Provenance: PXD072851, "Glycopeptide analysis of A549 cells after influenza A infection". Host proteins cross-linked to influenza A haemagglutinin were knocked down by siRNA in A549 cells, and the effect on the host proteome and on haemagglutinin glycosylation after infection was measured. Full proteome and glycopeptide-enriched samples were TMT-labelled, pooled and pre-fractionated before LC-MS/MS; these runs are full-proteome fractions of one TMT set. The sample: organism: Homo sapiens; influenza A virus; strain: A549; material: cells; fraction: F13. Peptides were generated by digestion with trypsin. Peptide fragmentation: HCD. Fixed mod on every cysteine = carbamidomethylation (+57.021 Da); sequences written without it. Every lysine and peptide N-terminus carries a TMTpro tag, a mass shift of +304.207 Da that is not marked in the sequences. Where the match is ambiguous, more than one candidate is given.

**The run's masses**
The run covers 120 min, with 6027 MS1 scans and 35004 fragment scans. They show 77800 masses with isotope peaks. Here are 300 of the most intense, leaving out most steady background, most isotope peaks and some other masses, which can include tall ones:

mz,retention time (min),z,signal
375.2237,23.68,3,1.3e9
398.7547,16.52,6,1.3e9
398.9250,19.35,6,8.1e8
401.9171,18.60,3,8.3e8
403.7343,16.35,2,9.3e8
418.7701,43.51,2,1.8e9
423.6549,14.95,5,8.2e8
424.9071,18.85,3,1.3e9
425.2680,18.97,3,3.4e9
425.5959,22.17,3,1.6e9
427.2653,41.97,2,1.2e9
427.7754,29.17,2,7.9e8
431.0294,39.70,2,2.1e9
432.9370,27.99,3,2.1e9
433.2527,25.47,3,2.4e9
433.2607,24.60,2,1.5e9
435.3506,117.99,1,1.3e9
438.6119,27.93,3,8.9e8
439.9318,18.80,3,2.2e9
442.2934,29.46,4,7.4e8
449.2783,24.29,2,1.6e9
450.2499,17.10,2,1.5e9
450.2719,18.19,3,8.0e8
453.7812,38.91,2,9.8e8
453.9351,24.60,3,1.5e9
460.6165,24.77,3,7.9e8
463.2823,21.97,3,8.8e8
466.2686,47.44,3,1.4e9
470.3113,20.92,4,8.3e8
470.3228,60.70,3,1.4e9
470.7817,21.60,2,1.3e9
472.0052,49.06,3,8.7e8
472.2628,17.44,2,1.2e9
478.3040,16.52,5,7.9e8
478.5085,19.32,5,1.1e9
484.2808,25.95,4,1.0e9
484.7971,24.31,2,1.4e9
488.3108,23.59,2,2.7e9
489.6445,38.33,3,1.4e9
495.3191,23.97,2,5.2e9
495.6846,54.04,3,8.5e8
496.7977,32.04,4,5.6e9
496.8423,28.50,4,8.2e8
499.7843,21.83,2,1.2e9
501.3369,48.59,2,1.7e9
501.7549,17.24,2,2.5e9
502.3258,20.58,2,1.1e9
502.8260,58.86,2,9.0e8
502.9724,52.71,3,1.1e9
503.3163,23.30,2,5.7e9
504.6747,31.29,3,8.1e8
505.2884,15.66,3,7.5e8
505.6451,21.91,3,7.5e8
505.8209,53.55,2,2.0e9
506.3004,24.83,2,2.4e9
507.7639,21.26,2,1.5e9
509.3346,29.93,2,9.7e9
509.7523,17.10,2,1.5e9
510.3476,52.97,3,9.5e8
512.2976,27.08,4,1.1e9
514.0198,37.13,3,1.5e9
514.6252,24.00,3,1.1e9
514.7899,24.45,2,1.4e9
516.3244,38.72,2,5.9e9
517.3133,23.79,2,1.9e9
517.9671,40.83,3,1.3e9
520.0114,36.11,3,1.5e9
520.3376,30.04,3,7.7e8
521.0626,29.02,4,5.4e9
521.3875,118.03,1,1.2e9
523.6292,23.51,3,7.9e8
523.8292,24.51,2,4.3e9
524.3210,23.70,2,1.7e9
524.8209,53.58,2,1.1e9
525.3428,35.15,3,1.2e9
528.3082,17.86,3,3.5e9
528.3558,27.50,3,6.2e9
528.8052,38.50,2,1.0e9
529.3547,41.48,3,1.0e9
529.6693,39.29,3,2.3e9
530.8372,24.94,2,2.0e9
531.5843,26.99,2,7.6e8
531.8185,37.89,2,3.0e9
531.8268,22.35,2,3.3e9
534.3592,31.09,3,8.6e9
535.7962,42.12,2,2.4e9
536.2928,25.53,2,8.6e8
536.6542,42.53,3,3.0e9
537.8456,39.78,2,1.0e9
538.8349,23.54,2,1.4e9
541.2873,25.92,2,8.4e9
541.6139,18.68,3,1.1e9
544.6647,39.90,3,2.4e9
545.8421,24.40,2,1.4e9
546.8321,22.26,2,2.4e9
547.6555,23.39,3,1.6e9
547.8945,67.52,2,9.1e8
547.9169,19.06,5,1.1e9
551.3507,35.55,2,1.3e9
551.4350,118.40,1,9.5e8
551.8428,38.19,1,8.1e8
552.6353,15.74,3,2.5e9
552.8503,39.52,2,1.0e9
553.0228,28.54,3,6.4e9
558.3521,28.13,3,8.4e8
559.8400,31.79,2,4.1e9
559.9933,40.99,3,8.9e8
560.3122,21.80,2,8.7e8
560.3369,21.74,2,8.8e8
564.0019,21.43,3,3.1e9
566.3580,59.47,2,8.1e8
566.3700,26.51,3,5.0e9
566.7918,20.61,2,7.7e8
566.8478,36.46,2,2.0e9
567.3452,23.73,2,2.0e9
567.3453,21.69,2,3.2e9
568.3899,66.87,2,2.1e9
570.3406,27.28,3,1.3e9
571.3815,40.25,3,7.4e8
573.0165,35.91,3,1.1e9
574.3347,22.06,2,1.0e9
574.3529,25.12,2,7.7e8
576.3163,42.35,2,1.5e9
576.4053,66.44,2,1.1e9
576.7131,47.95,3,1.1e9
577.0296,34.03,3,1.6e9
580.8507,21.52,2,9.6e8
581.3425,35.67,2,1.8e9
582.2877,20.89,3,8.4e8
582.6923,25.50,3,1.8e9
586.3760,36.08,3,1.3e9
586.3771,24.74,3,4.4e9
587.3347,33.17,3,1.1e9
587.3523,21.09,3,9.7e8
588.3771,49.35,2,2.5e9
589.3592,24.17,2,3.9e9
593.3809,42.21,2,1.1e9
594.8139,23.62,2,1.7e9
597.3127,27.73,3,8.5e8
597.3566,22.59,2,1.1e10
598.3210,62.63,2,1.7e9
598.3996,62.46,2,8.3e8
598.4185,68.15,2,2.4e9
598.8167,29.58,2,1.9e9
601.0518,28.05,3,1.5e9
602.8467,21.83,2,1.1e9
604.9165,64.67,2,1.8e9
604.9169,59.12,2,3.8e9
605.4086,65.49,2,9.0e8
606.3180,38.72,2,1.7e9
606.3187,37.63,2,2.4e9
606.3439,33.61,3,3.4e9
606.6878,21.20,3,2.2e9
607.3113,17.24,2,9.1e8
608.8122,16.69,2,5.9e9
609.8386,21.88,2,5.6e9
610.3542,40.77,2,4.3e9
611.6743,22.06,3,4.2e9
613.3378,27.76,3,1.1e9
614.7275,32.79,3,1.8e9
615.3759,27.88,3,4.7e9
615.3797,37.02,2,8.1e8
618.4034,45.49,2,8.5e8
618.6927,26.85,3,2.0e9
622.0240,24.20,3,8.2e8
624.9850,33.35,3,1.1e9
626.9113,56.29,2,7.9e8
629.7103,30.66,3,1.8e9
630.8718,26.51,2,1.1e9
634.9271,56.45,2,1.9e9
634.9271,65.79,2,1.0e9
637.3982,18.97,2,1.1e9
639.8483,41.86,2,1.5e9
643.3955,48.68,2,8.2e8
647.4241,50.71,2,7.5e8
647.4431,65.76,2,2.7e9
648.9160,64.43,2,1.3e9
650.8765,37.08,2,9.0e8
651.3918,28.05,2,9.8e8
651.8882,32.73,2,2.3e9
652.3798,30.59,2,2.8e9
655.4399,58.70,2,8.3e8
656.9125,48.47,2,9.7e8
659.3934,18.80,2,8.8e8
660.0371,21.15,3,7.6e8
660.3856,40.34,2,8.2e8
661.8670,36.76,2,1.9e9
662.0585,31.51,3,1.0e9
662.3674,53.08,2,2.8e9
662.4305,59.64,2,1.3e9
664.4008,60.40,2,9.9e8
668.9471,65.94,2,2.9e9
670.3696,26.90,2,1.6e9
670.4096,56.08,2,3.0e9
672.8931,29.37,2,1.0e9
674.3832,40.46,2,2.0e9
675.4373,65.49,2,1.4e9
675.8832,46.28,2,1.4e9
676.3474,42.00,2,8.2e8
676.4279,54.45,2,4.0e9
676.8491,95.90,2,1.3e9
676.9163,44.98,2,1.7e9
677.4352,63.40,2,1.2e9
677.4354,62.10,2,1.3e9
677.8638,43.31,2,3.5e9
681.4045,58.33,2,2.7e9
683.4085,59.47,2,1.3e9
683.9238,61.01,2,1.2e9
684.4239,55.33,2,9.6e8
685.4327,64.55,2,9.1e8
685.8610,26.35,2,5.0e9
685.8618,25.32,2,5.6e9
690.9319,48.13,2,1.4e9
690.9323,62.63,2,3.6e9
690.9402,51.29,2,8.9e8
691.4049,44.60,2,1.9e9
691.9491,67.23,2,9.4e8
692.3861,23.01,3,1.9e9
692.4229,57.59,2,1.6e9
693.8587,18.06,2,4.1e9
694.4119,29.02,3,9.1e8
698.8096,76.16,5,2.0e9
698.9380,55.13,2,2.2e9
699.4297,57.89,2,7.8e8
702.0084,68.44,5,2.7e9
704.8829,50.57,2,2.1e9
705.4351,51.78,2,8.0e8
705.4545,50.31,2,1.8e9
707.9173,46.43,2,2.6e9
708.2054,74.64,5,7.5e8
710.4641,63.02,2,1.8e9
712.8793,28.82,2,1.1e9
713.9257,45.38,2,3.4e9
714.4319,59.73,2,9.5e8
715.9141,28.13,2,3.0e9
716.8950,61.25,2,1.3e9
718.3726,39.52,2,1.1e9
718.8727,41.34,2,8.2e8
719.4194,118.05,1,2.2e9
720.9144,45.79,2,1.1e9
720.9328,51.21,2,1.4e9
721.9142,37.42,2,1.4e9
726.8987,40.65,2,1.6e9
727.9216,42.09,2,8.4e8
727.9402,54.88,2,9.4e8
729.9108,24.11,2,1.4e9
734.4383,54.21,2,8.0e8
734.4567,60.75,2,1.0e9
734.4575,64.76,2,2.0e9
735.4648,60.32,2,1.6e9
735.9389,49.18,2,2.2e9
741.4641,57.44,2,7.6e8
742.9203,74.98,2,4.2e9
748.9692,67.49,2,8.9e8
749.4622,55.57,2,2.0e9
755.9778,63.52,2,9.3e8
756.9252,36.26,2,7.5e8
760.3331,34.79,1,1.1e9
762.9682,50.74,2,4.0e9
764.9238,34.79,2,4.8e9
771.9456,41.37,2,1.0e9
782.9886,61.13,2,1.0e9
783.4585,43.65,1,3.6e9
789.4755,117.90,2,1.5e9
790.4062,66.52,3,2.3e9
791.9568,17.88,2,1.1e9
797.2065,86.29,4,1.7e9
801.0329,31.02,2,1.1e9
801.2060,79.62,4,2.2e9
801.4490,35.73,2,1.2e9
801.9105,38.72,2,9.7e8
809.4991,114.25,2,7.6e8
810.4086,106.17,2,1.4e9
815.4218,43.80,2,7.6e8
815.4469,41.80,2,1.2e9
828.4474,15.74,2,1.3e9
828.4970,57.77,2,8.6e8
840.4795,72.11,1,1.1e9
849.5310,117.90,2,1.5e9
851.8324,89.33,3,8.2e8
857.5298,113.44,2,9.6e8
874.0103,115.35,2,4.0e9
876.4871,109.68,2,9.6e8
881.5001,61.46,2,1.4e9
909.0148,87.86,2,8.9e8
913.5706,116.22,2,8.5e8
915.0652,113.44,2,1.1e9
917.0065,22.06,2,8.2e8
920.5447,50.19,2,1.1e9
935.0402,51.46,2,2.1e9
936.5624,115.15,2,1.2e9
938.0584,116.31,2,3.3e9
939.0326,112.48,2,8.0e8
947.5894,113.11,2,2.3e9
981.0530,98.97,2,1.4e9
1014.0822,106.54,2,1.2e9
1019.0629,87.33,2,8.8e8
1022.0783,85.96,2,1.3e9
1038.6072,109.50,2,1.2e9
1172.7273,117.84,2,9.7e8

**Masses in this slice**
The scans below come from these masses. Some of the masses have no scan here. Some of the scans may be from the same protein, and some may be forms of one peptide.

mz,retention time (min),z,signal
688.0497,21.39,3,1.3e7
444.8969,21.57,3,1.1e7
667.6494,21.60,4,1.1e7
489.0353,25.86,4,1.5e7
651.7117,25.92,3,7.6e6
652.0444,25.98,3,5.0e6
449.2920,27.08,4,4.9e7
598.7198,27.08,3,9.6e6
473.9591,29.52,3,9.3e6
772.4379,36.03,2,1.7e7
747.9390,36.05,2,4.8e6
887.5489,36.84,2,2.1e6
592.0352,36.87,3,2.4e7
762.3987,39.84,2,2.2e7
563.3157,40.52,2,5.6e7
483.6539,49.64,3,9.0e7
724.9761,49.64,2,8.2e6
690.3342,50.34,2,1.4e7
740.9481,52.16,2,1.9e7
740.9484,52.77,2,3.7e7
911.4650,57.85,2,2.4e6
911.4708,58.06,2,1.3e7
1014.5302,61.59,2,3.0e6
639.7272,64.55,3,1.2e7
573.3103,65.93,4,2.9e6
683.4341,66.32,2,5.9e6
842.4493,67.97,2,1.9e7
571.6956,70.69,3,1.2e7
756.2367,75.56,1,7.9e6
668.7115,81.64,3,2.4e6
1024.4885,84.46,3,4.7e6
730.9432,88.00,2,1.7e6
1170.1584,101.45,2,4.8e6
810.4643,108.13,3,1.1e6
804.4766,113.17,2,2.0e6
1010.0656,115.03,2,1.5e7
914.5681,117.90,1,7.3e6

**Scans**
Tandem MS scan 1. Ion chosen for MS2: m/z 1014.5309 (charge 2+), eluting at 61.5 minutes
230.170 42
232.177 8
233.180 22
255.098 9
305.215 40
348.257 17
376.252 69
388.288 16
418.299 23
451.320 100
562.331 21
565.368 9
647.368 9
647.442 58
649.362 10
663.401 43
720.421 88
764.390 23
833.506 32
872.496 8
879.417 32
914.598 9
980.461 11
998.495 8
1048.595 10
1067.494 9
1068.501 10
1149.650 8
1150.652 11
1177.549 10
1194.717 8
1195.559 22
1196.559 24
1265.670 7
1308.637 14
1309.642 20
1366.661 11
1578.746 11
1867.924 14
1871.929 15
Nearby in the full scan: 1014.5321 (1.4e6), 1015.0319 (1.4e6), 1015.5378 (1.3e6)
Peak assignments: y(1) (451.320) | y(3) (663.401) | y(4) (720.421) | y(5) (833.506) | y(7) (1048.595) | y(8) (1149.650) | b(1) (376.252) | b(2) (562.331) | b(3) (649.362) | b(4) (764.390) | b(5) (879.417) | b(6) (980.461) | b(7) (1067.494) | b(8) (1195.559) | b(9) (1308.637) | b(8)-H2O (1177.549) | a(1) (348.257) | intact tag (305.215) | b(7) isotope (1068.501) | b(8) isotope (1196.559) | b(9) isotope (1309.642)
Proposed peptide: AWSDDTSQLGPDK, 99%
Source protein: General transcription factor IIH subunit 4 (GTF2H4, Q92759)

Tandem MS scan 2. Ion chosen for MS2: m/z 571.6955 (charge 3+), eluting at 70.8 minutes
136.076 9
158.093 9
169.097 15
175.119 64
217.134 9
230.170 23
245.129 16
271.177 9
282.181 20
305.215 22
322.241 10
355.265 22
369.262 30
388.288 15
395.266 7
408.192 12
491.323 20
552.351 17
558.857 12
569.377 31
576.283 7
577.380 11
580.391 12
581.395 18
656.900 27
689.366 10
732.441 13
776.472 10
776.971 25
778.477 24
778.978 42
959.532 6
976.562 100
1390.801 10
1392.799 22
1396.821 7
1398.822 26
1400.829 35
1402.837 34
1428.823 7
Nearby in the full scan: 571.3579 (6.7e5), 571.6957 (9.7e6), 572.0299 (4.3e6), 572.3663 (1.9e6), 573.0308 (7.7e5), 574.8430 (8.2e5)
Peak assignments: y(1) (175.119) | y(5) (569.377) | y(6) (732.441) | y(8) (976.562) | b(1)^2 (369.262) | b(3)^2 (491.323) | b(6)^2 (656.900) | y(1)-NH3 (158.093) | y(2)-NH3 (271.177) | y(5)-NH3 (552.351) | y(8)-NH3 (959.532) | internal-PA (169.097) | internal-PF-CO (217.134) | internal-PF (245.129) | internal-PAL (282.181) | internal-PALI (395.266) | internal-PFY (408.192) | internal-PFYPA (576.283) | internal-PFYPAL (689.366) | imm(Y) (136.076) | intact tag (305.215)
Proposed peptide: KPFYPALIR, 99%
Source protein: Nucleoside diphosphate kinase, mitochondrial (NME4, O00746)

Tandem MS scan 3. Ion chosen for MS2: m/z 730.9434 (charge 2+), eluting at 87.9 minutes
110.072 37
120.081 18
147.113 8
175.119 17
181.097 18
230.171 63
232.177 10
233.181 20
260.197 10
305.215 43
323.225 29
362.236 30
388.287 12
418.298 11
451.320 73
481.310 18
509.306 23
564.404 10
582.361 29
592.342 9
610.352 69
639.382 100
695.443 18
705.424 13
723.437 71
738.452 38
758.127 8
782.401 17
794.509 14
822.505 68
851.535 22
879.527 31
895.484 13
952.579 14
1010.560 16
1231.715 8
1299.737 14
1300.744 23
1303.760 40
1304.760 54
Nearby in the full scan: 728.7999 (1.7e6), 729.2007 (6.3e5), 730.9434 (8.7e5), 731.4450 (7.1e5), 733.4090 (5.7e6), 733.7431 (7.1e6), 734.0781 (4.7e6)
Peak assignments: y(1) (451.320) | y(2) (582.361) | y(3) (639.382) | y(4) (738.452) | y(5) (851.535) | y(6) (952.579) | b(1) (362.236) | b(2) (509.306) | b(3) (610.352) | b(4) (723.437) | b(5) (822.505) | b(6) (879.527) | b(7) (1010.560) | b(3)-H2O (592.342) | b(4)-H2O (705.424) | a(2) (481.310) | a(4) (695.443) | a(5) (794.509) | imm(F) (120.081) | intact tag (305.215)
Proposed peptide: GFTLVGMK, 99%
Source protein: Nucleoside diphosphate kinase, mitochondrial (NME4, O00746)

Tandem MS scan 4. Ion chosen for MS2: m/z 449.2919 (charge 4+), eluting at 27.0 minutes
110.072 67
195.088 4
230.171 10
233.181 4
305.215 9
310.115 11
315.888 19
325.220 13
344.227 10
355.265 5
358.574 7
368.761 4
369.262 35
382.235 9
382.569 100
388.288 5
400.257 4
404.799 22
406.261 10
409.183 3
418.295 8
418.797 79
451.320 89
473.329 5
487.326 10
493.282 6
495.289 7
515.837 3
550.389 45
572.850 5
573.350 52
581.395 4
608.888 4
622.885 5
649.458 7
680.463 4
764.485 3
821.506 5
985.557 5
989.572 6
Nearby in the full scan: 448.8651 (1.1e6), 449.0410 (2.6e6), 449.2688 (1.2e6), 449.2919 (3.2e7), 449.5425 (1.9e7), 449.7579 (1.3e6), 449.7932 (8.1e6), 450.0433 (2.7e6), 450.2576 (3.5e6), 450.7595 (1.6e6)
Peak assignments: y(1) (451.320) | y(2) (550.389) | y(3) (649.458) | y(4) (764.485) | y(5) (821.506) | b(1)^2 (369.262) | b(2)^2 (418.797) | b(3)^2 (487.326) | b(3)^3 (325.220) | b(4)^2 (515.837) | b(4)^3 (344.227) | b(5)^2 (573.350) | b(5)^3 (382.569) | b(6)^2 (622.885) | internal-HG (195.088) | internal-HGD (310.115) | internal-VHGD (409.183) | imm(H) (110.072) | intact tag (305.215)
Proposed peptide: KVHGDVVK, 99%
Source protein: Inositol 1,4,5-trisphosphate-gated calcium channel ITPR3 (ITPR3, Q14573)

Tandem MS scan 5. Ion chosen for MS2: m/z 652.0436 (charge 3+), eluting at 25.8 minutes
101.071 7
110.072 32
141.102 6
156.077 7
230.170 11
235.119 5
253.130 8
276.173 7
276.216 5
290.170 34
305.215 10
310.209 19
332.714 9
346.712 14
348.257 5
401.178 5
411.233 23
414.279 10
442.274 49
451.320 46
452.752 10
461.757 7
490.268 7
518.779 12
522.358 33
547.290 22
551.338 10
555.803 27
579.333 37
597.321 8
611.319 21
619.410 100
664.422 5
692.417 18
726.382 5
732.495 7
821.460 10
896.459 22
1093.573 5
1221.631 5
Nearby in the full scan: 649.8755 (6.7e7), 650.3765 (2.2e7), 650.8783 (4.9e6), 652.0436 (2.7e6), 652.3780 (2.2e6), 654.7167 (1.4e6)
Peak assignments: y(1) (451.320) | y(2) (522.358) | y(3) (619.410) | y(3)^2 (310.209) | y(4) (732.495) | b(1) (442.274) | b(2) (579.333) | b(2)^2 (290.170) | b(3) (692.417) | b(3)^2 (346.712) | b(4) (821.460) | b(4)^2 (411.233) | b(5)^2 (461.757) | b(6)^2 (490.268) | b(7)^2 (518.779) | b(8) (1093.573) | b(8)^2 (547.290) | b(9) (1221.631) | b(9)^2 (611.319) | b(5)-H2O^2 (452.752) | a(1) (414.279) | a(2) (551.338) | a(3) (664.422) | imm(Q) (101.071) | imm(H) (110.072) | intact tag (305.215)
Proposed peptide: HHIETGGGQLPAK via the M+1 peak, 99%
Source protein: Stalled ribosome sensor GCN1 (GCN1, Q92616)

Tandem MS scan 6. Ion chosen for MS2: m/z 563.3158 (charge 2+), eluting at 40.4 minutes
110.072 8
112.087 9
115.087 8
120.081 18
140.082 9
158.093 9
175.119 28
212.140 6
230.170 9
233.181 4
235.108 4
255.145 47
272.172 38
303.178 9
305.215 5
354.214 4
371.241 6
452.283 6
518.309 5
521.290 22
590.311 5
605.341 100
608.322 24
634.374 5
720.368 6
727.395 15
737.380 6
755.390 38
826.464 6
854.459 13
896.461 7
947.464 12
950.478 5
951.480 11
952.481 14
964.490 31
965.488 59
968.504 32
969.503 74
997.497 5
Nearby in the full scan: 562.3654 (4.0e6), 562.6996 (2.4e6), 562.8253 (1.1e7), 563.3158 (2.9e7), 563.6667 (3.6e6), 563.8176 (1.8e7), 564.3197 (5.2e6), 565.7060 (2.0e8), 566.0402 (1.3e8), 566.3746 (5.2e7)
Peak assignments: y(1) (175.119) | y(2) (272.172) | y(3) (371.241) | y(4) (518.309) | y(5) (605.341) | y(5)^2 (303.178) | y(6) (720.368) | b(2) (521.290) | b(3) (608.322) | b(4) (755.390) | b(5) (854.459) | y(1)-NH3 (158.093) | y(2)-NH3 (255.145) | y(3)-NH3 (354.214) | b(3)-H2O (590.311) | b(4)-H2O (737.380) | a(4) (727.395) | a(5) (826.464) | internal-SF (235.108) | imm(R-NH3) (112.087) | imm(F) (120.081) | intact tag (305.215)
Proposed peptide: TDSFVPR, 99%
Source protein: Inositol 1,4,5-trisphosphate-gated calcium channel ITPR3 (ITPR3, Q14573)

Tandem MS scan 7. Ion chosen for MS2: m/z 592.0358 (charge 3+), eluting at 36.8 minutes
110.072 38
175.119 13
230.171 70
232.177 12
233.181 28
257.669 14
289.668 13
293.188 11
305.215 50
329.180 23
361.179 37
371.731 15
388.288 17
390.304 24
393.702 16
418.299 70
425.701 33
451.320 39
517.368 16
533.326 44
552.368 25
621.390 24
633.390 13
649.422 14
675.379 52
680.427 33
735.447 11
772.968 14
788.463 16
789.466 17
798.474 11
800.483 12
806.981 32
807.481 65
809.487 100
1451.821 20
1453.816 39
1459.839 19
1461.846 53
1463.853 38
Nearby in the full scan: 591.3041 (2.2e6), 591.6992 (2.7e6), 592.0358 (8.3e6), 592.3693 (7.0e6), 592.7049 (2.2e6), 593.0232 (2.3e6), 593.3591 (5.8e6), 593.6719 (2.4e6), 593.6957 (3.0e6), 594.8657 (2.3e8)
Peak assignments: y(1) (451.320) | y(2) (552.368) | y(4) (680.427) | y(6)^2 (621.390) | b(1) (418.299) | b(2) (533.326) | a(1) (390.304) | intact tag (305.215)
Proposed peptide: LDKEGATK, 98%
Source protein: Inositol 1,4,5-trisphosphate-gated calcium channel ITPR3 (ITPR3, Q14573)

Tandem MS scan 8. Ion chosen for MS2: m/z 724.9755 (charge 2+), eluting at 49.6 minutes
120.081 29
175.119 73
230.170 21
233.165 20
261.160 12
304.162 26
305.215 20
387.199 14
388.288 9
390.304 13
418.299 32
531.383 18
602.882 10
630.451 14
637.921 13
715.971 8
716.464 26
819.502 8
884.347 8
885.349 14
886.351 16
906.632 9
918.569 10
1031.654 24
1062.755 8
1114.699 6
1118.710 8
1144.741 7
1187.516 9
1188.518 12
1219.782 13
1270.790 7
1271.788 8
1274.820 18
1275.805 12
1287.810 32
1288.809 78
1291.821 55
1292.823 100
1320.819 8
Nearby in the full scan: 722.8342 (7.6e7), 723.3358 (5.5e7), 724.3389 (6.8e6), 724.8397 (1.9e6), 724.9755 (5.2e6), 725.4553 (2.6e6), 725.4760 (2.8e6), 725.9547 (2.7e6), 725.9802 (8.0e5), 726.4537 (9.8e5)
Peak assignments: y(1) (175.119) | y(3) (387.199) | y(4) (819.502) | y(5) (918.569) | y(6) (1031.654) | b(1) (418.299) | b(2) (531.383) | b(3) (630.451) | b(4) (1062.755) | b(6)^2 (637.921) | a(1) (390.304) | precursor-H2O^2 (715.971) | precursor-NH3^2 (716.464) | intact tag (305.215)
Proposed peptide: ILVKPDR, 98%
Source protein: Large ribosomal subunit protein uL11m (MRPL11, Q9Y3B7)

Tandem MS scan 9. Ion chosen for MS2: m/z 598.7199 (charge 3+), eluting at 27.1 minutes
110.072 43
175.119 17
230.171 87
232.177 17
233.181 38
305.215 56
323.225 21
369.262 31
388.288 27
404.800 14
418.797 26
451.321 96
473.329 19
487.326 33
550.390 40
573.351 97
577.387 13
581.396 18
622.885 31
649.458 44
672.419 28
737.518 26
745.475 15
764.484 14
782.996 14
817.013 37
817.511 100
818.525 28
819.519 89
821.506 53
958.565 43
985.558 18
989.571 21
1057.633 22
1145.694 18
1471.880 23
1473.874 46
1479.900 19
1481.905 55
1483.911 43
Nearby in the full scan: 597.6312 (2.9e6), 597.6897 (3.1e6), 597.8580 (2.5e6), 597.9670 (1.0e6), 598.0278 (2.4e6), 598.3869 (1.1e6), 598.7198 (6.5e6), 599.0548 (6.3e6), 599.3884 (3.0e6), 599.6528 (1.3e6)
The same neutral mass as scan 4, in a different charge state and at about the same time. Recurring here: scan 4's b(3)^2, b(5)^2, b(6)^2, y(1), y(2), y(3), y(4) and y(5).
Peak assignments: y(1) (451.321) | y(2) (550.390) | y(3) (649.458) | y(4) (764.484) | y(5) (821.506) | y(6) (958.565) | y(7) (1057.633) | b(1) (737.518) | b(1)^2 (369.262) | b(2)^2 (418.797) | b(3)^2 (487.326) | b(5) (1145.694) | b(5)^2 (573.351) | b(6)^2 (622.885) | b(7)^2 (672.419) | imm(H) (110.072) | intact tag (305.215)
Proposed peptide: KVHGDVVK, 99%
Source protein: Inositol 1,4,5-trisphosphate-gated calcium channel ITPR3 (ITPR3, Q14573)

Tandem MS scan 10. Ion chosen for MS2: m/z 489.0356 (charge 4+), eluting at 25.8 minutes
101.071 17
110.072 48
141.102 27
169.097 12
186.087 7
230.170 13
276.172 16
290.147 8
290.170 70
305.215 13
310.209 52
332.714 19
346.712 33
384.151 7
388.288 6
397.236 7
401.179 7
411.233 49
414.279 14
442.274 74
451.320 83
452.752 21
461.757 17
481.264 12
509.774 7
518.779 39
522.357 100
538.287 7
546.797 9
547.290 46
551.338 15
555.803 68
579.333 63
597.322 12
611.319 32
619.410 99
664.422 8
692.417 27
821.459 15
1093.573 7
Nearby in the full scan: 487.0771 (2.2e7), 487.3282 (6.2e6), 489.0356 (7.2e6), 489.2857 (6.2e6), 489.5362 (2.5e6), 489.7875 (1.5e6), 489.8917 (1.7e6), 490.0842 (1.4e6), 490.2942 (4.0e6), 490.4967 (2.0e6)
Peak assignments: y(1) (451.320) | y(2) (522.357) | y(3) (619.410) | y(3)^2 (310.209) | b(1) (442.274) | b(2) (579.333) | b(2)^2 (290.170) | b(3) (692.417) | b(3)^2 (346.712) | b(4) (821.459) | b(4)^2 (411.233) | b(5)^2 (461.757) | b(7)^2 (518.779) | b(8) (1093.573) | b(8)^2 (547.290) | b(9)^2 (611.319) | b(5)-H2O^2 (452.752) | b(6)-H2O^2 (481.264) | b(7)-H2O^2 (509.774) | b(8)-H2O^2 (538.287) | a(1) (414.279) | a(2) (551.338) | a(3) (664.422) | internal-PA-CO (141.102) | internal-PA (169.097) | internal-GQ (186.087) | imm(Q) (101.071) | imm(H) (110.072) | intact tag (305.215)
Proposed peptide: HHIETGGGQLPAK, 99%
Source protein: Stalled ribosome sensor GCN1 (GCN1, Q92616)

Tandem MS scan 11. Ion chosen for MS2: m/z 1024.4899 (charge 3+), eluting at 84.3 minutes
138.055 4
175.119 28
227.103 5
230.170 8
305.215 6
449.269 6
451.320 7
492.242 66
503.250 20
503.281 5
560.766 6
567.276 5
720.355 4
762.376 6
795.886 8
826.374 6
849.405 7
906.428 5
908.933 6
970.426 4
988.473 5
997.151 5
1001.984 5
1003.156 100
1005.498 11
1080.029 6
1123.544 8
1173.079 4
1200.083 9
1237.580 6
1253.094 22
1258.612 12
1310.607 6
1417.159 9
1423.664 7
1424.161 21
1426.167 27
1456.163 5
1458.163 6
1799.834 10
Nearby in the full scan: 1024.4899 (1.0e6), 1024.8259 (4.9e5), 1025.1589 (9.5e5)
Peak assignments: y(1) (175.119) | y(4) (492.242) | y(6) (720.355) | y(8) (1005.498) | y(8)^2 (503.250) | y(9)^2 (560.766) | y(13)^2 (795.886) | y(15)^2 (908.933) | y(17)^2 (1001.984) | y(8)-NH3 (988.473) | y(15)-NH3 (1799.834) | intact tag (305.215)
Proposed peptide: MDCVSGLSVPEVLEEDRELDSTER via the M+2 peak, 90%
Source protein: Inositol 1,4,5-trisphosphate-gated calcium channel ITPR3 (ITPR3, Q14573)

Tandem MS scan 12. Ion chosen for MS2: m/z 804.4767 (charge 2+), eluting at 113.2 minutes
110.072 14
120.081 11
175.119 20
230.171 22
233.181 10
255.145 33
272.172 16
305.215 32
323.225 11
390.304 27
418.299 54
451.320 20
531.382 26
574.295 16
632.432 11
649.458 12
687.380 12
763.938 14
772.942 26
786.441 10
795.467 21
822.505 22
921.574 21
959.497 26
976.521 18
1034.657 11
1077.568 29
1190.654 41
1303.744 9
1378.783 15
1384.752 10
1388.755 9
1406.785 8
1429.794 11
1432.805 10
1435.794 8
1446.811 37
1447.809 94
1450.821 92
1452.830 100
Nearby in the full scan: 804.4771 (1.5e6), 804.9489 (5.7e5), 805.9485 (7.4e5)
Peak assignments: y(1) (175.119) | y(2) (272.172) | y(6) (574.295) | y(7) (687.380) | y(8) (786.441) | y(9) (976.521) | y(10) (1077.568) | y(11) (1190.654) | b(1) (418.299) | b(2) (531.382) | b(3) (632.432) | b(4) (822.505) | b(5) (921.574) | b(6) (1034.657) | y(2)-NH3 (255.145) | y(9)-NH3 (959.497) | a(1) (390.304) | precursor-H2O^2 (795.467) | intact tag (305.215)
Proposed peptide: LLTW(+3.99)VIGTGSPR, 90%
Source protein: Stalled ribosome sensor GCN1 (GCN1, Q92616)

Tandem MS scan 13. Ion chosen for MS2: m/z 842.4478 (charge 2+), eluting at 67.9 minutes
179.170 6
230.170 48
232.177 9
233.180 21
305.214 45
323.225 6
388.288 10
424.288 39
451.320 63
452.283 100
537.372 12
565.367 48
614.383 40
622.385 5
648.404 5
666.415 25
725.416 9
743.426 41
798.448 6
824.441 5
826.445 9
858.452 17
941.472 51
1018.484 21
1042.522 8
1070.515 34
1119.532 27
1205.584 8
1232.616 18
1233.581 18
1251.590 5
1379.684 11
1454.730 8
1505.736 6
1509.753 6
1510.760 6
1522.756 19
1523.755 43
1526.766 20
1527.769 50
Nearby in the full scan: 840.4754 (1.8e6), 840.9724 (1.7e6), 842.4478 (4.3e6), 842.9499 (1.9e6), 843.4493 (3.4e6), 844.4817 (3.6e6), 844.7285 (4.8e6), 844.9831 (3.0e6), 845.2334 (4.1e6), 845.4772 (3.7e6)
Peak assignments: y(1) (451.320) | y(2) (614.383) | y(3) (743.426) | y(4) (858.452) | y(5) (1018.484) | y(6) (1119.532) | y(7) (1232.616) | b(1) (452.283) | b(2) (565.367) | b(3) (666.415) | b(4) (826.445) | b(5) (941.472) | b(6) (1070.515) | b(7) (1233.581) | y(3)-H2O (725.416) | b(3)-H2O (648.404) | a(1) (424.288) | a(2) (537.372) | a(4) (798.448) | a(6) (1042.522) | a(7) (1205.584) | intact tag (305.214)
Proposed peptide: FLTCDEYK, 99%
Source protein: Inositol 1,4,5-trisphosphate-gated calcium channel ITPR3 (ITPR3, Q14573)

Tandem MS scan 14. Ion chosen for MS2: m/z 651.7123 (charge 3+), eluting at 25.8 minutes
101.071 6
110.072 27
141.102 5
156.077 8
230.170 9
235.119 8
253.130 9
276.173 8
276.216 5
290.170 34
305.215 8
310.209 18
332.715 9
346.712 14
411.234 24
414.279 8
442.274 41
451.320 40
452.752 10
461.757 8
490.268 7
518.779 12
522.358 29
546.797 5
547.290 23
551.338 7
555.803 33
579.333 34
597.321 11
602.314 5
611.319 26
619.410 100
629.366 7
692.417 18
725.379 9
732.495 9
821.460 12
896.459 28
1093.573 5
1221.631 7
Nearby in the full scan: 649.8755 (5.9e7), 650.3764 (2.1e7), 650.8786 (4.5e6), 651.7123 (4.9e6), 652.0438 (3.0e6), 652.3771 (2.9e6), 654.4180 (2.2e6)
Same neutral mass as scan 10, in a different charge state and at about the same time. Shared peaks include that scan's b(7)^2, b(8), b(8)^2, b(9)^2, y(1), y(2), y(3) and y(3)^2.
Peak assignments: y(1) (451.320) | y(2) (522.358) | y(3) (619.410) | y(3)^2 (310.209) | y(4) (732.495) | b(1) (442.274) | b(2) (579.333) | b(2)^2 (290.170) | b(3) (692.417) | b(3)^2 (346.712) | b(4) (821.460) | b(4)^2 (411.234) | b(5)^2 (461.757) | b(6)^2 (490.268) | b(7)^2 (518.779) | b(8) (1093.573) | b(8)^2 (547.290) | b(9) (1221.631) | b(9)^2 (611.319) | b(5)-H2O^2 (452.752) | b(9)-H2O^2 (602.314) | a(1) (414.279) | a(2) (551.338) | imm(Q) (101.071) | imm(H) (110.072) | intact tag (305.215)
Proposed peptide: HHIETGGGQLPAK, 99%
Source protein: Stalled ribosome sensor GCN1 (GCN1, Q92616)

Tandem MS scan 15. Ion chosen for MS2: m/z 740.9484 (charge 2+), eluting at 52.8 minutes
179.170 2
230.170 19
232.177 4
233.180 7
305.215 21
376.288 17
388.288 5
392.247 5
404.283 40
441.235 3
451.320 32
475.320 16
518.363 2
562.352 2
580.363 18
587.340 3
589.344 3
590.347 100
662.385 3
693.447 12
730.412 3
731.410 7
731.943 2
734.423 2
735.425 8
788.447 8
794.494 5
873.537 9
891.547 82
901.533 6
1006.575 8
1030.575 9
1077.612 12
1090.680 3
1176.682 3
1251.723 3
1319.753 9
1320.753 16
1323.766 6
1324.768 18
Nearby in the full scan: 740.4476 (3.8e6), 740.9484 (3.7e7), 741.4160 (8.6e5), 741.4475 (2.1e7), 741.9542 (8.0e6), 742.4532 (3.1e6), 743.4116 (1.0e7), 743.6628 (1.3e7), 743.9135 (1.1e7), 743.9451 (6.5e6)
Peak assignments: y(1) (451.320) | y(2) (580.363) | y(3) (693.447) | y(4) (794.494) | y(5) (891.547) | y(6) (1006.575) | y(7) (1077.612) | b(1) (404.283) | b(2) (475.320) | b(3) (590.347) | b(5) (788.447) | b(6) (901.533) | b(7) (1030.575) | y(5)-H2O (873.537) | a(1) (376.288) | a(3) (562.352) | precursor-H2O^2 (731.943) | internal-PTLE (441.235) | intact tag (305.215)
Proposed peptide: VADPTLEK, 99%
Source protein: Inositol 1,4,5-trisphosphate-gated calcium channel ITPR3 (ITPR3, Q14573)

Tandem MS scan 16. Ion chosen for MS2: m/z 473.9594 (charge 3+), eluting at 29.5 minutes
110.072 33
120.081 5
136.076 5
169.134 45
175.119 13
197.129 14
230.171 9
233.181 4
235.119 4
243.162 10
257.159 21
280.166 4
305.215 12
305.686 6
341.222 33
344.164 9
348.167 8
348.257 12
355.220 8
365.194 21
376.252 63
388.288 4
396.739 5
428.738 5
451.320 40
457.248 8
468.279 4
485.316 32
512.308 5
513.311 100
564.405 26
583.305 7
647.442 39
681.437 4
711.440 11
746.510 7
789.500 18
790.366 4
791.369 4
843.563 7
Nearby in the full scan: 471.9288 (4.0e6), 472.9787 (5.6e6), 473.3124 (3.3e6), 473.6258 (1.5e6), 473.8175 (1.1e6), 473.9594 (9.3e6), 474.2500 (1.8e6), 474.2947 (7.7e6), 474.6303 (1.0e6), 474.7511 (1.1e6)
Peak assignments: y(1) (451.320) | y(2) (564.405) | y(3) (711.440) | b(1) (376.252) | b(2) (513.311) | b(2)^2 (257.159) | b(3)^2 (305.686) | b(4)^2 (355.220) | b(5)^2 (428.738) | y(3)-CH4SO (647.442) | y(4)-CH4SO (746.510) | y(5)-CH4SO (843.563) | a(1) (348.257) | a(2) (485.316) | internal-PV-CO (169.134) | internal-PV (197.129) | internal-HP (235.119) | internal-PVM(+15.99) (344.164) | internal-PVM(+15.99)L (457.248) | imm(H) (110.072) | intact tag (305.215)
Proposed peptide: AHPVM(+15.99)LK, 99%
Source protein: General transcription factor IIH subunit 4 (GTF2H4, Q92759)

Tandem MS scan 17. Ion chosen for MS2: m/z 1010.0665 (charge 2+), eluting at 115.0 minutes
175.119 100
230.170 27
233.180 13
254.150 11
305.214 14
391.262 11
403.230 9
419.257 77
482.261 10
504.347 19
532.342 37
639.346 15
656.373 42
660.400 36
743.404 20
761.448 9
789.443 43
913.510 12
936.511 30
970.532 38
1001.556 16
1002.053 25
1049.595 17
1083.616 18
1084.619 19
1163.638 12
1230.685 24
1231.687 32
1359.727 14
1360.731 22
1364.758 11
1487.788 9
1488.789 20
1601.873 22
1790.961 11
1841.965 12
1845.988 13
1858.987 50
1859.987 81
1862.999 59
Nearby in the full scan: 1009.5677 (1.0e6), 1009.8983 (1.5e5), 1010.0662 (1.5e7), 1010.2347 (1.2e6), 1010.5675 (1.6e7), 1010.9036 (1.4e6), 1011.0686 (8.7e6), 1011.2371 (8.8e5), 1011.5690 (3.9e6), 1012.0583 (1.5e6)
Peak assignments: y(1) (175.119) | y(3) (403.230) | y(6) (656.373) | y(7) (743.404) | y(9) (913.510) | y(10) (970.532) | y(11) (1083.616) | y(12) (1230.685) | y(13) (1359.727) | y(14) (1487.788) | b(1) (419.257) | b(2) (532.342) | b(3) (660.400) | b(4) (789.443) | b(5) (936.511) | b(6) (1049.595) | b(8) (1163.638) | y(6)-NH3 (639.346) | a(1) (391.262) | a(2) (504.347) | a(4) (761.448) | precursor-NH3^2 (1001.556) | internal-PGV (254.150) | internal-PGVLD (482.261) | intact tag (305.214) | precursor-NH3^2 isotope (1002.053) | y(11) isotope (1084.619) | y(12) isotope (1231.687) | y(13) isotope (1360.731)
Proposed peptide: NLQEFLGGLSPGVLDR, 99%
Source protein: General transcription factor IIH subunit 4 (GTF2H4, Q92759)

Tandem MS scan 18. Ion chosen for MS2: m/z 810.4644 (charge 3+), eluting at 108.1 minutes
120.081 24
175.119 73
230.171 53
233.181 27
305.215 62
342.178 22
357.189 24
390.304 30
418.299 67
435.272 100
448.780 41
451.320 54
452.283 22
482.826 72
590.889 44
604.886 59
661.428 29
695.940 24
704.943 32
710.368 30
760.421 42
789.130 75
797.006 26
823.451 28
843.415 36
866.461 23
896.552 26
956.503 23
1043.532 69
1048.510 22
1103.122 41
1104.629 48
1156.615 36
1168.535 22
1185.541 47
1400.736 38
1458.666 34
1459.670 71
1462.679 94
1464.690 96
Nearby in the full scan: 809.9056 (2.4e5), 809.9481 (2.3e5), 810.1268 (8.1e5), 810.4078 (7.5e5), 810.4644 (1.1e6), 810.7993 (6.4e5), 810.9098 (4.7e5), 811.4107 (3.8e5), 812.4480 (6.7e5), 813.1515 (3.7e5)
Peak assignments: y(1) (175.119) | b(1) (418.299) | b(3)^2 (482.826) | b(5)^2 (604.886) | b(6)^2 (661.428) | b(7)^2 (704.943) | b(9)^2 (797.006) | y(3)-NH3 (342.178) | y(8)-CH4SO (843.415) | y(9)-CH4SO (956.503) | y(10)-CH4SO (1043.532) | y(11)-CH4SO (1156.615) | y(13)-CH4SO (1400.736) | b(7)-H2O^2 (695.940) | a(1) (390.304) | imm(F) (120.081) | intact tag (305.215)
Proposed peptide: IKNPFLSLAACVM(+15.99)PSR via the M+1 peak, 90%
Source protein: Stalled ribosome sensor GCN1 (GCN1, Q92616)

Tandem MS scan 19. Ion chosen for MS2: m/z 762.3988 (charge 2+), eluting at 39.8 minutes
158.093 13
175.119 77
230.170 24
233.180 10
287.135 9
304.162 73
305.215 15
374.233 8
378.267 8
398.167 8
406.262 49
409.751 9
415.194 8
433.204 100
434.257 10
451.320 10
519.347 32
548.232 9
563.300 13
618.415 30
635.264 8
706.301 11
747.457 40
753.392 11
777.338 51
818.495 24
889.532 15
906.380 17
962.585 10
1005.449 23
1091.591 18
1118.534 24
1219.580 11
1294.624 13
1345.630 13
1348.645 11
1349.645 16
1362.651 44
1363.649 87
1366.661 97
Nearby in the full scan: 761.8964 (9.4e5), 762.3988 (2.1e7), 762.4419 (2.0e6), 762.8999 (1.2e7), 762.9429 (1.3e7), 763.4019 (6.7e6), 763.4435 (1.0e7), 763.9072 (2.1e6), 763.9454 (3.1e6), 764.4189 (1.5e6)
Peak assignments: y(1) (175.119) | y(2) (304.162) | y(3) (433.204) | y(4) (548.232) | y(5) (635.264) | y(6) (706.301) | y(7) (777.338) | y(8) (906.380) | y(9) (1005.449) | y(10) (1118.534) | b(1) (406.262) | b(2) (519.347) | b(3) (618.415) | b(4) (747.457) | b(5) (818.495) | b(6) (889.532) | b(8) (1091.591) | y(1)-NH3 (158.093) | y(2)-NH3 (287.135) | y(3)-H2O (415.194) | a(1) (378.267) | precursor-H2O^2 (753.392) | intact tag (305.215)
Proposed peptide: TIVEAASDEER, 99%
Source protein: Histone PARylation factor 1 (HPF1, Q9NWY4)

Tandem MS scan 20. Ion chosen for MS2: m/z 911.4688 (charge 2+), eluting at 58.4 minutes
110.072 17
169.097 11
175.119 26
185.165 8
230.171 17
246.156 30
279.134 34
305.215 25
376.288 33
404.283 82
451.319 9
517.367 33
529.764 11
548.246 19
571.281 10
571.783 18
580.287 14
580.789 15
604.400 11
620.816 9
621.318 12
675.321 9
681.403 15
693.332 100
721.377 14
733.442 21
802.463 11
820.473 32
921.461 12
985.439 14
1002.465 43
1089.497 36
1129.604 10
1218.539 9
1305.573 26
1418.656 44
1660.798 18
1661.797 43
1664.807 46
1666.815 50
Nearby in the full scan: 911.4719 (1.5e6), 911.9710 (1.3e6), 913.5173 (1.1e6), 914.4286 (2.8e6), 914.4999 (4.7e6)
Peak assignments: y(1) (175.119) | y(2) (246.156) | y(5) (693.332) | y(8) (1002.465) | y(9) (1089.497) | y(10) (1218.539) | y(11) (1305.573) | y(12) (1418.656) | b(1) (404.283) | b(2) (517.367) | b(3) (604.400) | b(4) (733.442) | b(5) (820.473) | b(8) (1129.604) | y(4)-NH3 (548.246) | y(5)-H2O (675.321) | y(8)-NH3 (985.439) | b(5)-H2O (802.463) | a(1) (376.288) | intact tag (305.215)
Proposed peptide: VISESPPDQW(+3.99)EAR, 85%
Source protein: Stalled ribosome sensor GCN1 (GCN1, Q92616)

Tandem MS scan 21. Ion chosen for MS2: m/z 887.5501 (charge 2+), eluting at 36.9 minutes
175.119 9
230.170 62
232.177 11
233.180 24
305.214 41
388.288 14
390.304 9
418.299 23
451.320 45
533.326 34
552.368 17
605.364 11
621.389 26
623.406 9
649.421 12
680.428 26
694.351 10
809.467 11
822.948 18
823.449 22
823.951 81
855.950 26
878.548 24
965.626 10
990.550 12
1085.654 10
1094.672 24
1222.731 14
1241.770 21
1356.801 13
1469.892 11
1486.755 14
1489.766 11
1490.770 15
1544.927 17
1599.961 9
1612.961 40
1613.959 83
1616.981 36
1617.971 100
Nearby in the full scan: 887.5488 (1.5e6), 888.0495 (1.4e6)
Same neutral mass as scan 7, at another charge and at about the same time. Recurring here: that scan's b(1), b(2), y(1), y(2), y(4) and y(6)^2.
Peak assignments: y(1) (451.320) | y(2) (552.368) | y(3) (623.406) | y(4) (680.428) | y(5) (809.467) | y(6) (1241.770) | y(6)^2 (621.389) | y(7) (1356.801) | b(1) (418.299) | b(2) (533.326) | b(3) (965.626) | b(4) (1094.672) | b(6) (1222.731) | a(1) (390.304) | precursor-H2O^2 (878.548) | intact tag (305.214)
Proposed peptide: LDKEGATK, 99%
Source protein: Inositol 1,4,5-trisphosphate-gated calcium channel ITPR3 (ITPR3, Q14573)

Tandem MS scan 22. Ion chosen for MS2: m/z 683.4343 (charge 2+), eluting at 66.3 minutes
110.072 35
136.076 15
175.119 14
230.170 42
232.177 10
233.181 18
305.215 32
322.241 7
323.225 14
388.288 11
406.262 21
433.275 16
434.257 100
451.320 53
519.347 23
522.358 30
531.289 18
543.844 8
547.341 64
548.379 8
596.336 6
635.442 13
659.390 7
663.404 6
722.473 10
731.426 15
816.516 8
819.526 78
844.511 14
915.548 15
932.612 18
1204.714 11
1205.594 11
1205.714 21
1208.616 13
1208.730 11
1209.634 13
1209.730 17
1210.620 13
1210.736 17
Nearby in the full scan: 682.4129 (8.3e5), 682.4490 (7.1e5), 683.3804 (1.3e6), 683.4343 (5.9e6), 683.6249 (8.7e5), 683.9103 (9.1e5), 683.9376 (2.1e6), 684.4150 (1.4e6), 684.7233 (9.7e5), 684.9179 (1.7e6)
Peak assignments: y(1) (451.320) | y(2) (522.358) | y(3) (635.442) | y(4) (722.473) | y(5) (819.526) | y(6) (932.612) | b(1) (434.257) | b(2) (547.341) | b(4) (731.426) | b(5) (844.511) | b(6) (915.548) | a(1) (406.262) | a(2) (519.347) | a(5) (816.516) | intact tag (305.215)
Proposed peptide: ELPSLAK, 99%
Source protein: General transcription factor IIH subunit 4 (GTF2H4, Q92759)

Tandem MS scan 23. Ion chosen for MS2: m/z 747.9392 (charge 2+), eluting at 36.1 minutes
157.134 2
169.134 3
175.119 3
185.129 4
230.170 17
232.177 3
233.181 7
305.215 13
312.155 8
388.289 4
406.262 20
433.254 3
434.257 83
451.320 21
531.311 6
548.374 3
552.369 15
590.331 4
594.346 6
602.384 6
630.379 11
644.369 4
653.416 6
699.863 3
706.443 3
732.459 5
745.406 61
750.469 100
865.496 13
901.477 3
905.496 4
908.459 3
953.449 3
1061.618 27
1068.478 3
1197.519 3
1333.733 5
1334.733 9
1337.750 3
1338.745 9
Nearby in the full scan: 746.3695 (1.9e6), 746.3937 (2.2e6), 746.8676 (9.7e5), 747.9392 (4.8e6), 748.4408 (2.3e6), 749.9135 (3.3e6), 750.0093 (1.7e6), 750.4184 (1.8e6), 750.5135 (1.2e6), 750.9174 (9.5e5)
Peak assignments: y(1) (451.320) | y(2) (552.369) | y(3) (653.416) | y(4) (750.469) | y(5) (865.496) | y(5)^2 (433.254) | y(7) (1061.618) | b(1) (434.257) | b(2) (531.311) | b(3) (630.379) | b(4) (745.406) | y(4)-H2O (732.459) | a(1) (406.262) | a(3) (602.384) | internal-PVD (312.155) | intact tag (305.215)
Proposed peptide: EPVDPTTK, 99%
Source protein: Inositol 1,4,5-trisphosphate-gated calcium channel ITPR3 (ITPR3, Q14573)

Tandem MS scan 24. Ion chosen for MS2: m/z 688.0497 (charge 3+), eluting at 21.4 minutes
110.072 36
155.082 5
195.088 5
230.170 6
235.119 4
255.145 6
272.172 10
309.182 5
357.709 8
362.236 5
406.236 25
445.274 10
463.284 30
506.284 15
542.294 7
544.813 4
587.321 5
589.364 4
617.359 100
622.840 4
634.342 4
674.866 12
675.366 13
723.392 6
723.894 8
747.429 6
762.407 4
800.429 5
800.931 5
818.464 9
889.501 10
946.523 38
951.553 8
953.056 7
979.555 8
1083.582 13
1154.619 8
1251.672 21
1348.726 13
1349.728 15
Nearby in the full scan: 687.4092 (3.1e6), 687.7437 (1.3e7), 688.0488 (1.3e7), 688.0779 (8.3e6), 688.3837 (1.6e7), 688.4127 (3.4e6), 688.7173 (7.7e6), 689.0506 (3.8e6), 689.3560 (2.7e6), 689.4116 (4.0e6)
Peak assignments: y(2) (272.172) | y(4) (506.284) | y(5) (634.342) | y(6) (747.429) | y(7) (818.464) | y(8) (889.501) | y(9) (946.523) | y(10) (1083.582) | y(10)^2 (542.294) | y(11) (1154.619) | y(12) (1251.672) | y(13) (1348.726) | y(13)^2 (674.866) | y(14)^2 (723.392) | y(16)^2 (800.429) | b(1) (362.236) | b(2) (463.284) | b(4) (617.359) | b(8) (979.555) | b(10)^2 (587.321) | b(11)^2 (622.840) | y(2)-NH3 (255.145) | b(2)-H2O (445.274) | a(4) (589.364) | a(8) (951.553) | internal-PG (155.082) | internal-HG (195.088) | internal-PH (235.119) | imm(H) (110.072) | y(13)^2 isotope (675.366) | y(14)^2 isotope (723.894) | y(16)^2 isotope (800.931) | y(13) isotope (1349.728)
Proposed peptide: GTPGPPPAHGAALQPHPR, 99%
Source protein: Thyroid receptor-interacting protein 6 (TRIP6, Q15654)

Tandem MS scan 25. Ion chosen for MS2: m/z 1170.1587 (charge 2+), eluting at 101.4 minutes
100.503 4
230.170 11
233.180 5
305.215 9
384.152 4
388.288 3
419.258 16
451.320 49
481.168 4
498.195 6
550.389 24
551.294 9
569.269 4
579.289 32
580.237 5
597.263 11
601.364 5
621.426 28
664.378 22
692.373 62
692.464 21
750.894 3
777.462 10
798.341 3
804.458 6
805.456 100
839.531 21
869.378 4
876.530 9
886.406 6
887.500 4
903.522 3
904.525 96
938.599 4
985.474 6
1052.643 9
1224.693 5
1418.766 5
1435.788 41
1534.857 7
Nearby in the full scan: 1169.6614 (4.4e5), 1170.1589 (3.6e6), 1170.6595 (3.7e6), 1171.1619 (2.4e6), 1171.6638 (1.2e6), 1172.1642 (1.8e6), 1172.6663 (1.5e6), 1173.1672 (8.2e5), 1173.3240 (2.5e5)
Peak assignments: y(1) (451.320) | y(2) (550.389) | y(3) (621.426) | y(4) (692.464) | y(5) (839.531) | y(6) (938.599) | y(7) (1052.643) | y(9) (1224.693) | y(11) (1435.788) | y(12) (1534.857) | b(1) (419.258) | b(2) (579.289) | b(3) (692.373) | b(4) (805.456) | b(5) (904.525) | y(11)-NH3 (1418.766) | b(5)-NH3 (887.500) | a(2) (551.294) | a(3) (664.378) | a(4) (777.462) | a(5) (876.530) | internal-PNGD (384.152) | internal-PNGDN (498.195) | internal-PNGDNV (597.263) | intact tag (305.215)
Proposed peptide: NCIIVPNGDNVFAAVK, 99%
Source protein: Histone PARylation factor 1 (HPF1, Q9NWY4) (or a close relative)

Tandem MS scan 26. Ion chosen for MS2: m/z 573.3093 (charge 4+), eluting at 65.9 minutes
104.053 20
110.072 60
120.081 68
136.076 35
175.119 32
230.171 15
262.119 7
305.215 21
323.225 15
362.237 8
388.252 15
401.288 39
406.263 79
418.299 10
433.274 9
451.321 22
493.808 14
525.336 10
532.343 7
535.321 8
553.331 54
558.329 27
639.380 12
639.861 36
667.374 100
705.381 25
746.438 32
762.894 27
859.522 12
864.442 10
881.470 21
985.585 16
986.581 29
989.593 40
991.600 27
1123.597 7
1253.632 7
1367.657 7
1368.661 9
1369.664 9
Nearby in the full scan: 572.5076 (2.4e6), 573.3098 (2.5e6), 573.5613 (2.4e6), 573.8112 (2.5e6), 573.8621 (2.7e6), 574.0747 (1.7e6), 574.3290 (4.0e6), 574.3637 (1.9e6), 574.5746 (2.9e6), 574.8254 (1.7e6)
Peak assignments: y(1) (451.321) | y(5)^2 (493.808) | y(6)^2 (558.329) | y(7)^2 (639.861) | y(8)^2 (705.381) | y(9)^2 (762.894) | b(1) (406.263) | b(2) (553.331) | b(3) (667.374) | b(5) (881.470) | b(2)-H2O (535.321) | b(5)-NH3 (864.442) | a(2) (525.336) | a(3) (639.380) | internal-FN (262.119) | imm(M) (104.053) | imm(H) (110.072) | imm(F) (120.081) | imm(Y) (136.076) | intact tag (305.215)
Proposed peptide: TFNVDMYEEIHRK, 99%
Source protein: COP9 signalosome complex subunit 1 (GPS1, Q13098)

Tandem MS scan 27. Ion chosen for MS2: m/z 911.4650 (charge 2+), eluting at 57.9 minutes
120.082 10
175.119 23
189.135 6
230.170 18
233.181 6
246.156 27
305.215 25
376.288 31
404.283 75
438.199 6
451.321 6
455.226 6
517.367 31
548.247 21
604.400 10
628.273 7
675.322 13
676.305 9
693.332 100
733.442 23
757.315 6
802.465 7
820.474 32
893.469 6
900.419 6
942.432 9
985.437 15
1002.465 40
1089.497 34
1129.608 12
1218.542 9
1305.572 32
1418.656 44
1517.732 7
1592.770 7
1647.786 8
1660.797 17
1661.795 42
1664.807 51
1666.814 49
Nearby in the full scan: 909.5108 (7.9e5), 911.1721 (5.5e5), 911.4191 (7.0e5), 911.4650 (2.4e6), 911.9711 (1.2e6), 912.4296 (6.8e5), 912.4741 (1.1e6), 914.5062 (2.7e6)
The same precursor as scan 20. Recurring here: scan 20's y(1), y(2), y(5), y(8), y(9), y(10), y(11) and y(12).
Peak assignments: y(1) (175.119) | y(2) (246.156) | y(5) (693.332) | y(8) (1002.465) | y(9) (1089.497) | y(10) (1218.542) | y(11) (1305.572) | y(12) (1418.656) | b(1) (404.283) | b(2) (517.367) | b(3) (604.400) | b(4) (733.442) | b(5) (820.474) | b(8) (1129.608) | y(4)-NH3 (548.247) | y(5)-H2O (675.322) | y(5)-NH3 (676.305) | y(8)-NH3 (985.437) | b(5)-H2O (802.465) | a(1) (376.288) | internal-PPDQ (438.199) | internal-PPDQW(+3.99) (628.273) | internal-PPDQW(+3.99)E (757.315) | intact tag (305.215)
Proposed peptide: VISESPPDQW(+3.99)EAR, 85%
Source protein: Stalled ribosome sensor GCN1 (GCN1, Q92616)

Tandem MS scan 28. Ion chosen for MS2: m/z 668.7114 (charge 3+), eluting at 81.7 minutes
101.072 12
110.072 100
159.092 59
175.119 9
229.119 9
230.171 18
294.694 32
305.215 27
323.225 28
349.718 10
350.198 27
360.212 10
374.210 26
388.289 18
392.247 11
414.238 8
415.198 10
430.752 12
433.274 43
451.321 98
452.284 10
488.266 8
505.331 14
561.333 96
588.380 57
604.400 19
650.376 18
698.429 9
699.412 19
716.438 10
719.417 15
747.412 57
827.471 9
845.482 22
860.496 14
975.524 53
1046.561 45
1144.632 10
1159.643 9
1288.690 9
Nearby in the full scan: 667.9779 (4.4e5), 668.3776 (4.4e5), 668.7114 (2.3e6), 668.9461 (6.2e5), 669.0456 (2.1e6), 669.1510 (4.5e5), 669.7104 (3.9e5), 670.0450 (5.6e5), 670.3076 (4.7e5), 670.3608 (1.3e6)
Peak assignments: y(1) (451.321) | y(2) (588.380) | y(2)^2 (294.694) | y(3) (716.438) | y(4) (845.482) | y(7) (1144.632) | b(1) (433.274) | b(2) (561.333) | b(3) (747.412) | b(4) (860.496) | b(5) (975.524) | b(6) (1046.561) | b(7) (1159.643) | b(8) (1288.690) | y(3)-H2O (698.429) | y(3)-NH3 (699.412) | y(4)-H2O (827.471) | y(4)-H2O^2 (414.238) | a(3) (719.417) | internal-ID (229.119) | internal-WID (415.198) | imm(Q) (101.072) | imm(H) (110.072) | imm(W) (159.092) | intact tag (305.215)
Proposed peptide: QQWIDAIEQHK, 99%
Source protein: Ceramide transfer protein (CERT1, Q9Y5P4)

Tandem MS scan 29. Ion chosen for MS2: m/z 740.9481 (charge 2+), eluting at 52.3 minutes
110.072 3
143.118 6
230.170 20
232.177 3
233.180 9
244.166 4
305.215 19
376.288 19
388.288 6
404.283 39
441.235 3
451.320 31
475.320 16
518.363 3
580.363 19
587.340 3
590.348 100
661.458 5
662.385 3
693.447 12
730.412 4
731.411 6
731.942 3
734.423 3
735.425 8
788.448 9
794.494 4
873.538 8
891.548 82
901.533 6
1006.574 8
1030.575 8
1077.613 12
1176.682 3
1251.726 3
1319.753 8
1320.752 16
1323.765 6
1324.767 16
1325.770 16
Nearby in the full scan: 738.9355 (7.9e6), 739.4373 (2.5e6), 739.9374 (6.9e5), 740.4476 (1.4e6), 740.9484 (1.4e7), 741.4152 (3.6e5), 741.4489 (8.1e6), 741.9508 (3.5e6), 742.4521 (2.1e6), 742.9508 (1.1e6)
The same precursor as scan 15. Recurring here: scan 15's b(7), y(1), y(2), y(3), y(4), y(5), y(6) and y(7).
Peak assignments: y(1) (451.320) | y(2) (580.363) | y(3) (693.447) | y(4) (794.494) | y(5) (891.548) | y(6) (1006.574) | y(7) (1077.613) | b(1) (404.283) | b(2) (475.320) | b(3) (590.348) | b(5) (788.448) | b(6) (901.533) | b(7) (1030.575) | y(5)-H2O (873.538) | a(1) (376.288) | precursor-H2O^2 (731.942) | internal-PTLE (441.235) | intact tag (305.215)
Proposed peptide: VADPTLEK, 99%
Source protein: Inositol 1,4,5-trisphosphate-gated calcium channel ITPR3 (ITPR3, Q14573)

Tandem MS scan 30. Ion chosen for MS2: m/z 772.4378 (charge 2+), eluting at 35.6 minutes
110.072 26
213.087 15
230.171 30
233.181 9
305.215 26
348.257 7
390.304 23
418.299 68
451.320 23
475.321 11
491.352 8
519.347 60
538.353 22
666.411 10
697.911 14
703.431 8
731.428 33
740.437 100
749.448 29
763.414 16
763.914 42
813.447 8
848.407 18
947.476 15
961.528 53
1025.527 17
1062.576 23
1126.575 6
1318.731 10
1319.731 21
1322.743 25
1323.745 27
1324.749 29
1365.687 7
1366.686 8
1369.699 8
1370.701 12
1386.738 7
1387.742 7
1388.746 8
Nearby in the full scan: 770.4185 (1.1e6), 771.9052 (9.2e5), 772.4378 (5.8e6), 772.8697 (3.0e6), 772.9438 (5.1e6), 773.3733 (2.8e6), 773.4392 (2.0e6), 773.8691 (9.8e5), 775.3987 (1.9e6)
Peak assignments: y(1) (451.320) | y(2) (538.353) | y(3) (666.411) | y(4) (813.447) | y(6) (1025.527) | y(7) (1126.575) | b(1) (418.299) | b(2) (519.347) | b(4) (731.428) | y(4)-CH4SO (749.448) | y(6)-CH4SO (961.528) | y(7)-CH4SO (1062.576) | a(1) (390.304) | a(2) (491.352) | a(4) (703.431) | precursor-CH4SO^2 (740.437) | intact tag (305.215)
Proposed peptide: LTPDM(+15.99)QSK, 99%
Source protein: VIP36-like protein (LMAN2L, Q9H0V9)

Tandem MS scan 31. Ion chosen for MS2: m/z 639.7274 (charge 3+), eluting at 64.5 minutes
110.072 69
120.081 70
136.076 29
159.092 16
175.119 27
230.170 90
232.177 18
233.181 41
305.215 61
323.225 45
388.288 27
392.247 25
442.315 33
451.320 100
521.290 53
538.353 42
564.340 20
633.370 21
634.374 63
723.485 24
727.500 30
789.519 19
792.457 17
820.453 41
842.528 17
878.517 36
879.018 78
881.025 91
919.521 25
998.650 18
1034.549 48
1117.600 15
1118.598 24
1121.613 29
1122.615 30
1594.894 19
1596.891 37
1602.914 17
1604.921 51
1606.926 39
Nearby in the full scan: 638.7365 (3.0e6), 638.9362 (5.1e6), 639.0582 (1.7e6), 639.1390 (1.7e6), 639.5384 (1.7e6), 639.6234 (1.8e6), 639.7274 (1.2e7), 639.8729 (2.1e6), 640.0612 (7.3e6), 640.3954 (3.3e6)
Peak assignments: y(1) (451.320) | y(2)^2 (442.315) | y(3) (998.650) | b(1) (392.247) | b(2) (521.290) | b(3) (634.374) | b(4) (820.453) | b(5) (919.521) | b(6) (1034.549) | a(4) (792.457) | imm(W) (159.092) | intact tag (305.215)
Proposed peptide: SELWVDKK, 99%
Source protein: Inositol 1,4,5-trisphosphate-gated calcium channel ITPR3 (ITPR3, Q14573)

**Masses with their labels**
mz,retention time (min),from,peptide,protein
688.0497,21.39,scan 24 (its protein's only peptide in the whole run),GTPGPPPAHGAALQPHPR,TRIP6 (rests on one peptide)
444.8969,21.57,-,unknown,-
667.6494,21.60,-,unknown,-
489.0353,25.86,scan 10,HHIETGGGQLPAK,GCN1
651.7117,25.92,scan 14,HHIETGGGQLPAK,GCN1
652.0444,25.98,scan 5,HHIETGGGQLPAK via the M+1 peak,GCN1
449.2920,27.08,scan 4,KVHGDVVK,ITPR3
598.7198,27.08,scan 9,KVHGDVVK,ITPR3
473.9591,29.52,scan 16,AHPVM(+15.99)LK,GTF2H4
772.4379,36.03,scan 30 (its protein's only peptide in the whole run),LTPDM(+15.99)QSK,LMAN2L (rests on one peptide)
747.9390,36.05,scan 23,EPVDPTTK,ITPR3
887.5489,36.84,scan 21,LDKEGATK,ITPR3
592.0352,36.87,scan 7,LDKEGATK,ITPR3
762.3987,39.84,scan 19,TIVEAASDEER,HPF1
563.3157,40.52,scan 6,TDSFVPR,ITPR3
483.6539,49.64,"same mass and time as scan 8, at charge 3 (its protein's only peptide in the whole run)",ILVKPDR,MRPL11 (rests on one peptide)
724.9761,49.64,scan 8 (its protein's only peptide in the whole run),ILVKPDR,MRPL11 (rests on one peptide)
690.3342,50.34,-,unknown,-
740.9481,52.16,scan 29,VADPTLEK,ITPR3
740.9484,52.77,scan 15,VADPTLEK,ITPR3
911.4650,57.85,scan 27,VISESPPDQW(+3.99)EAR,GCN1
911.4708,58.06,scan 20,VISESPPDQW(+3.99)EAR,GCN1
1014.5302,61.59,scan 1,AWSDDTSQLGPDK,GTF2H4
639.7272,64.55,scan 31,SELWVDKK,ITPR3
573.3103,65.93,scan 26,TFNVDMYEEIHRK,GPS1
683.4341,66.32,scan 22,ELPSLAK,GTF2H4
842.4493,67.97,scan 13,FLTCDEYK,ITPR3
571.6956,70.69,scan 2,KPFYPALIR,NME4
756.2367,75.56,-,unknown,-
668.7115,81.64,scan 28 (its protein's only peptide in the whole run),QQWIDAIEQHK,CERT1 (rests on one peptide)
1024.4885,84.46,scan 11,MDCVSGLSVPEVLEEDRELDSTER via the M+2 peak,ITPR3
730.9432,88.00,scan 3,GFTLVGMK,NME4
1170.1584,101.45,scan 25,NCIIVPNGDNVFAAVK,HPF1 (or a close relative)
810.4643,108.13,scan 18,IKNPFLSLAACVM(+15.99)PSR via the M+1 peak,GCN1
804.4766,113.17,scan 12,LLTW(+3.99)VIGTGSPR,GCN1
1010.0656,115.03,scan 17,NLQEFLGGLSPGVLDR,GTF2H4
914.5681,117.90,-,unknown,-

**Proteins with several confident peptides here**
- Scans 1, 16, 17 and 22: 4 peptides of General transcription factor IIH subunit 4 (GTF2H4, Q92759). These scans cover residues 18-33, 47-53, 128-140 and 372-378 of its 462 residues.
- Scans 2 and 3: 2 peptides of Nucleoside diphosphate kinase, mitochondrial (NME4, O00746). These scans cover residues 65-72 and 91-99 of its 187 residues.
- Scans 4, 6, 7, 9, 11, 13, 15, 21, 23, 29 and 31: 8 peptides of Inositol 1,4,5-trisphosphate-gated calcium channel ITPR3 (ITPR3, Q14573). These scans cover residues 110-117, 251-258, 377-383, 1124-1131, 1459-1466, 1728-1735, 1820-1827 and 2430-2453 of its 2671 residues.
- Scans 5, 10, 12, 14, 18, 20 and 27: 4 peptides of Stalled ribosome sensor GCN1 (GCN1, Q92616). These scans cover residues 897-912, 1043-1054, 1222-1234 and 2538-2550 of its 2671 residues.
- Scans 19 and 25: 2 peptides of Histone PARylation factor 1 (HPF1, Q9NWY4). These scans cover residues 151-166 and 254-264 of its 346 residues. 1 of the peptides could also come from a close relative.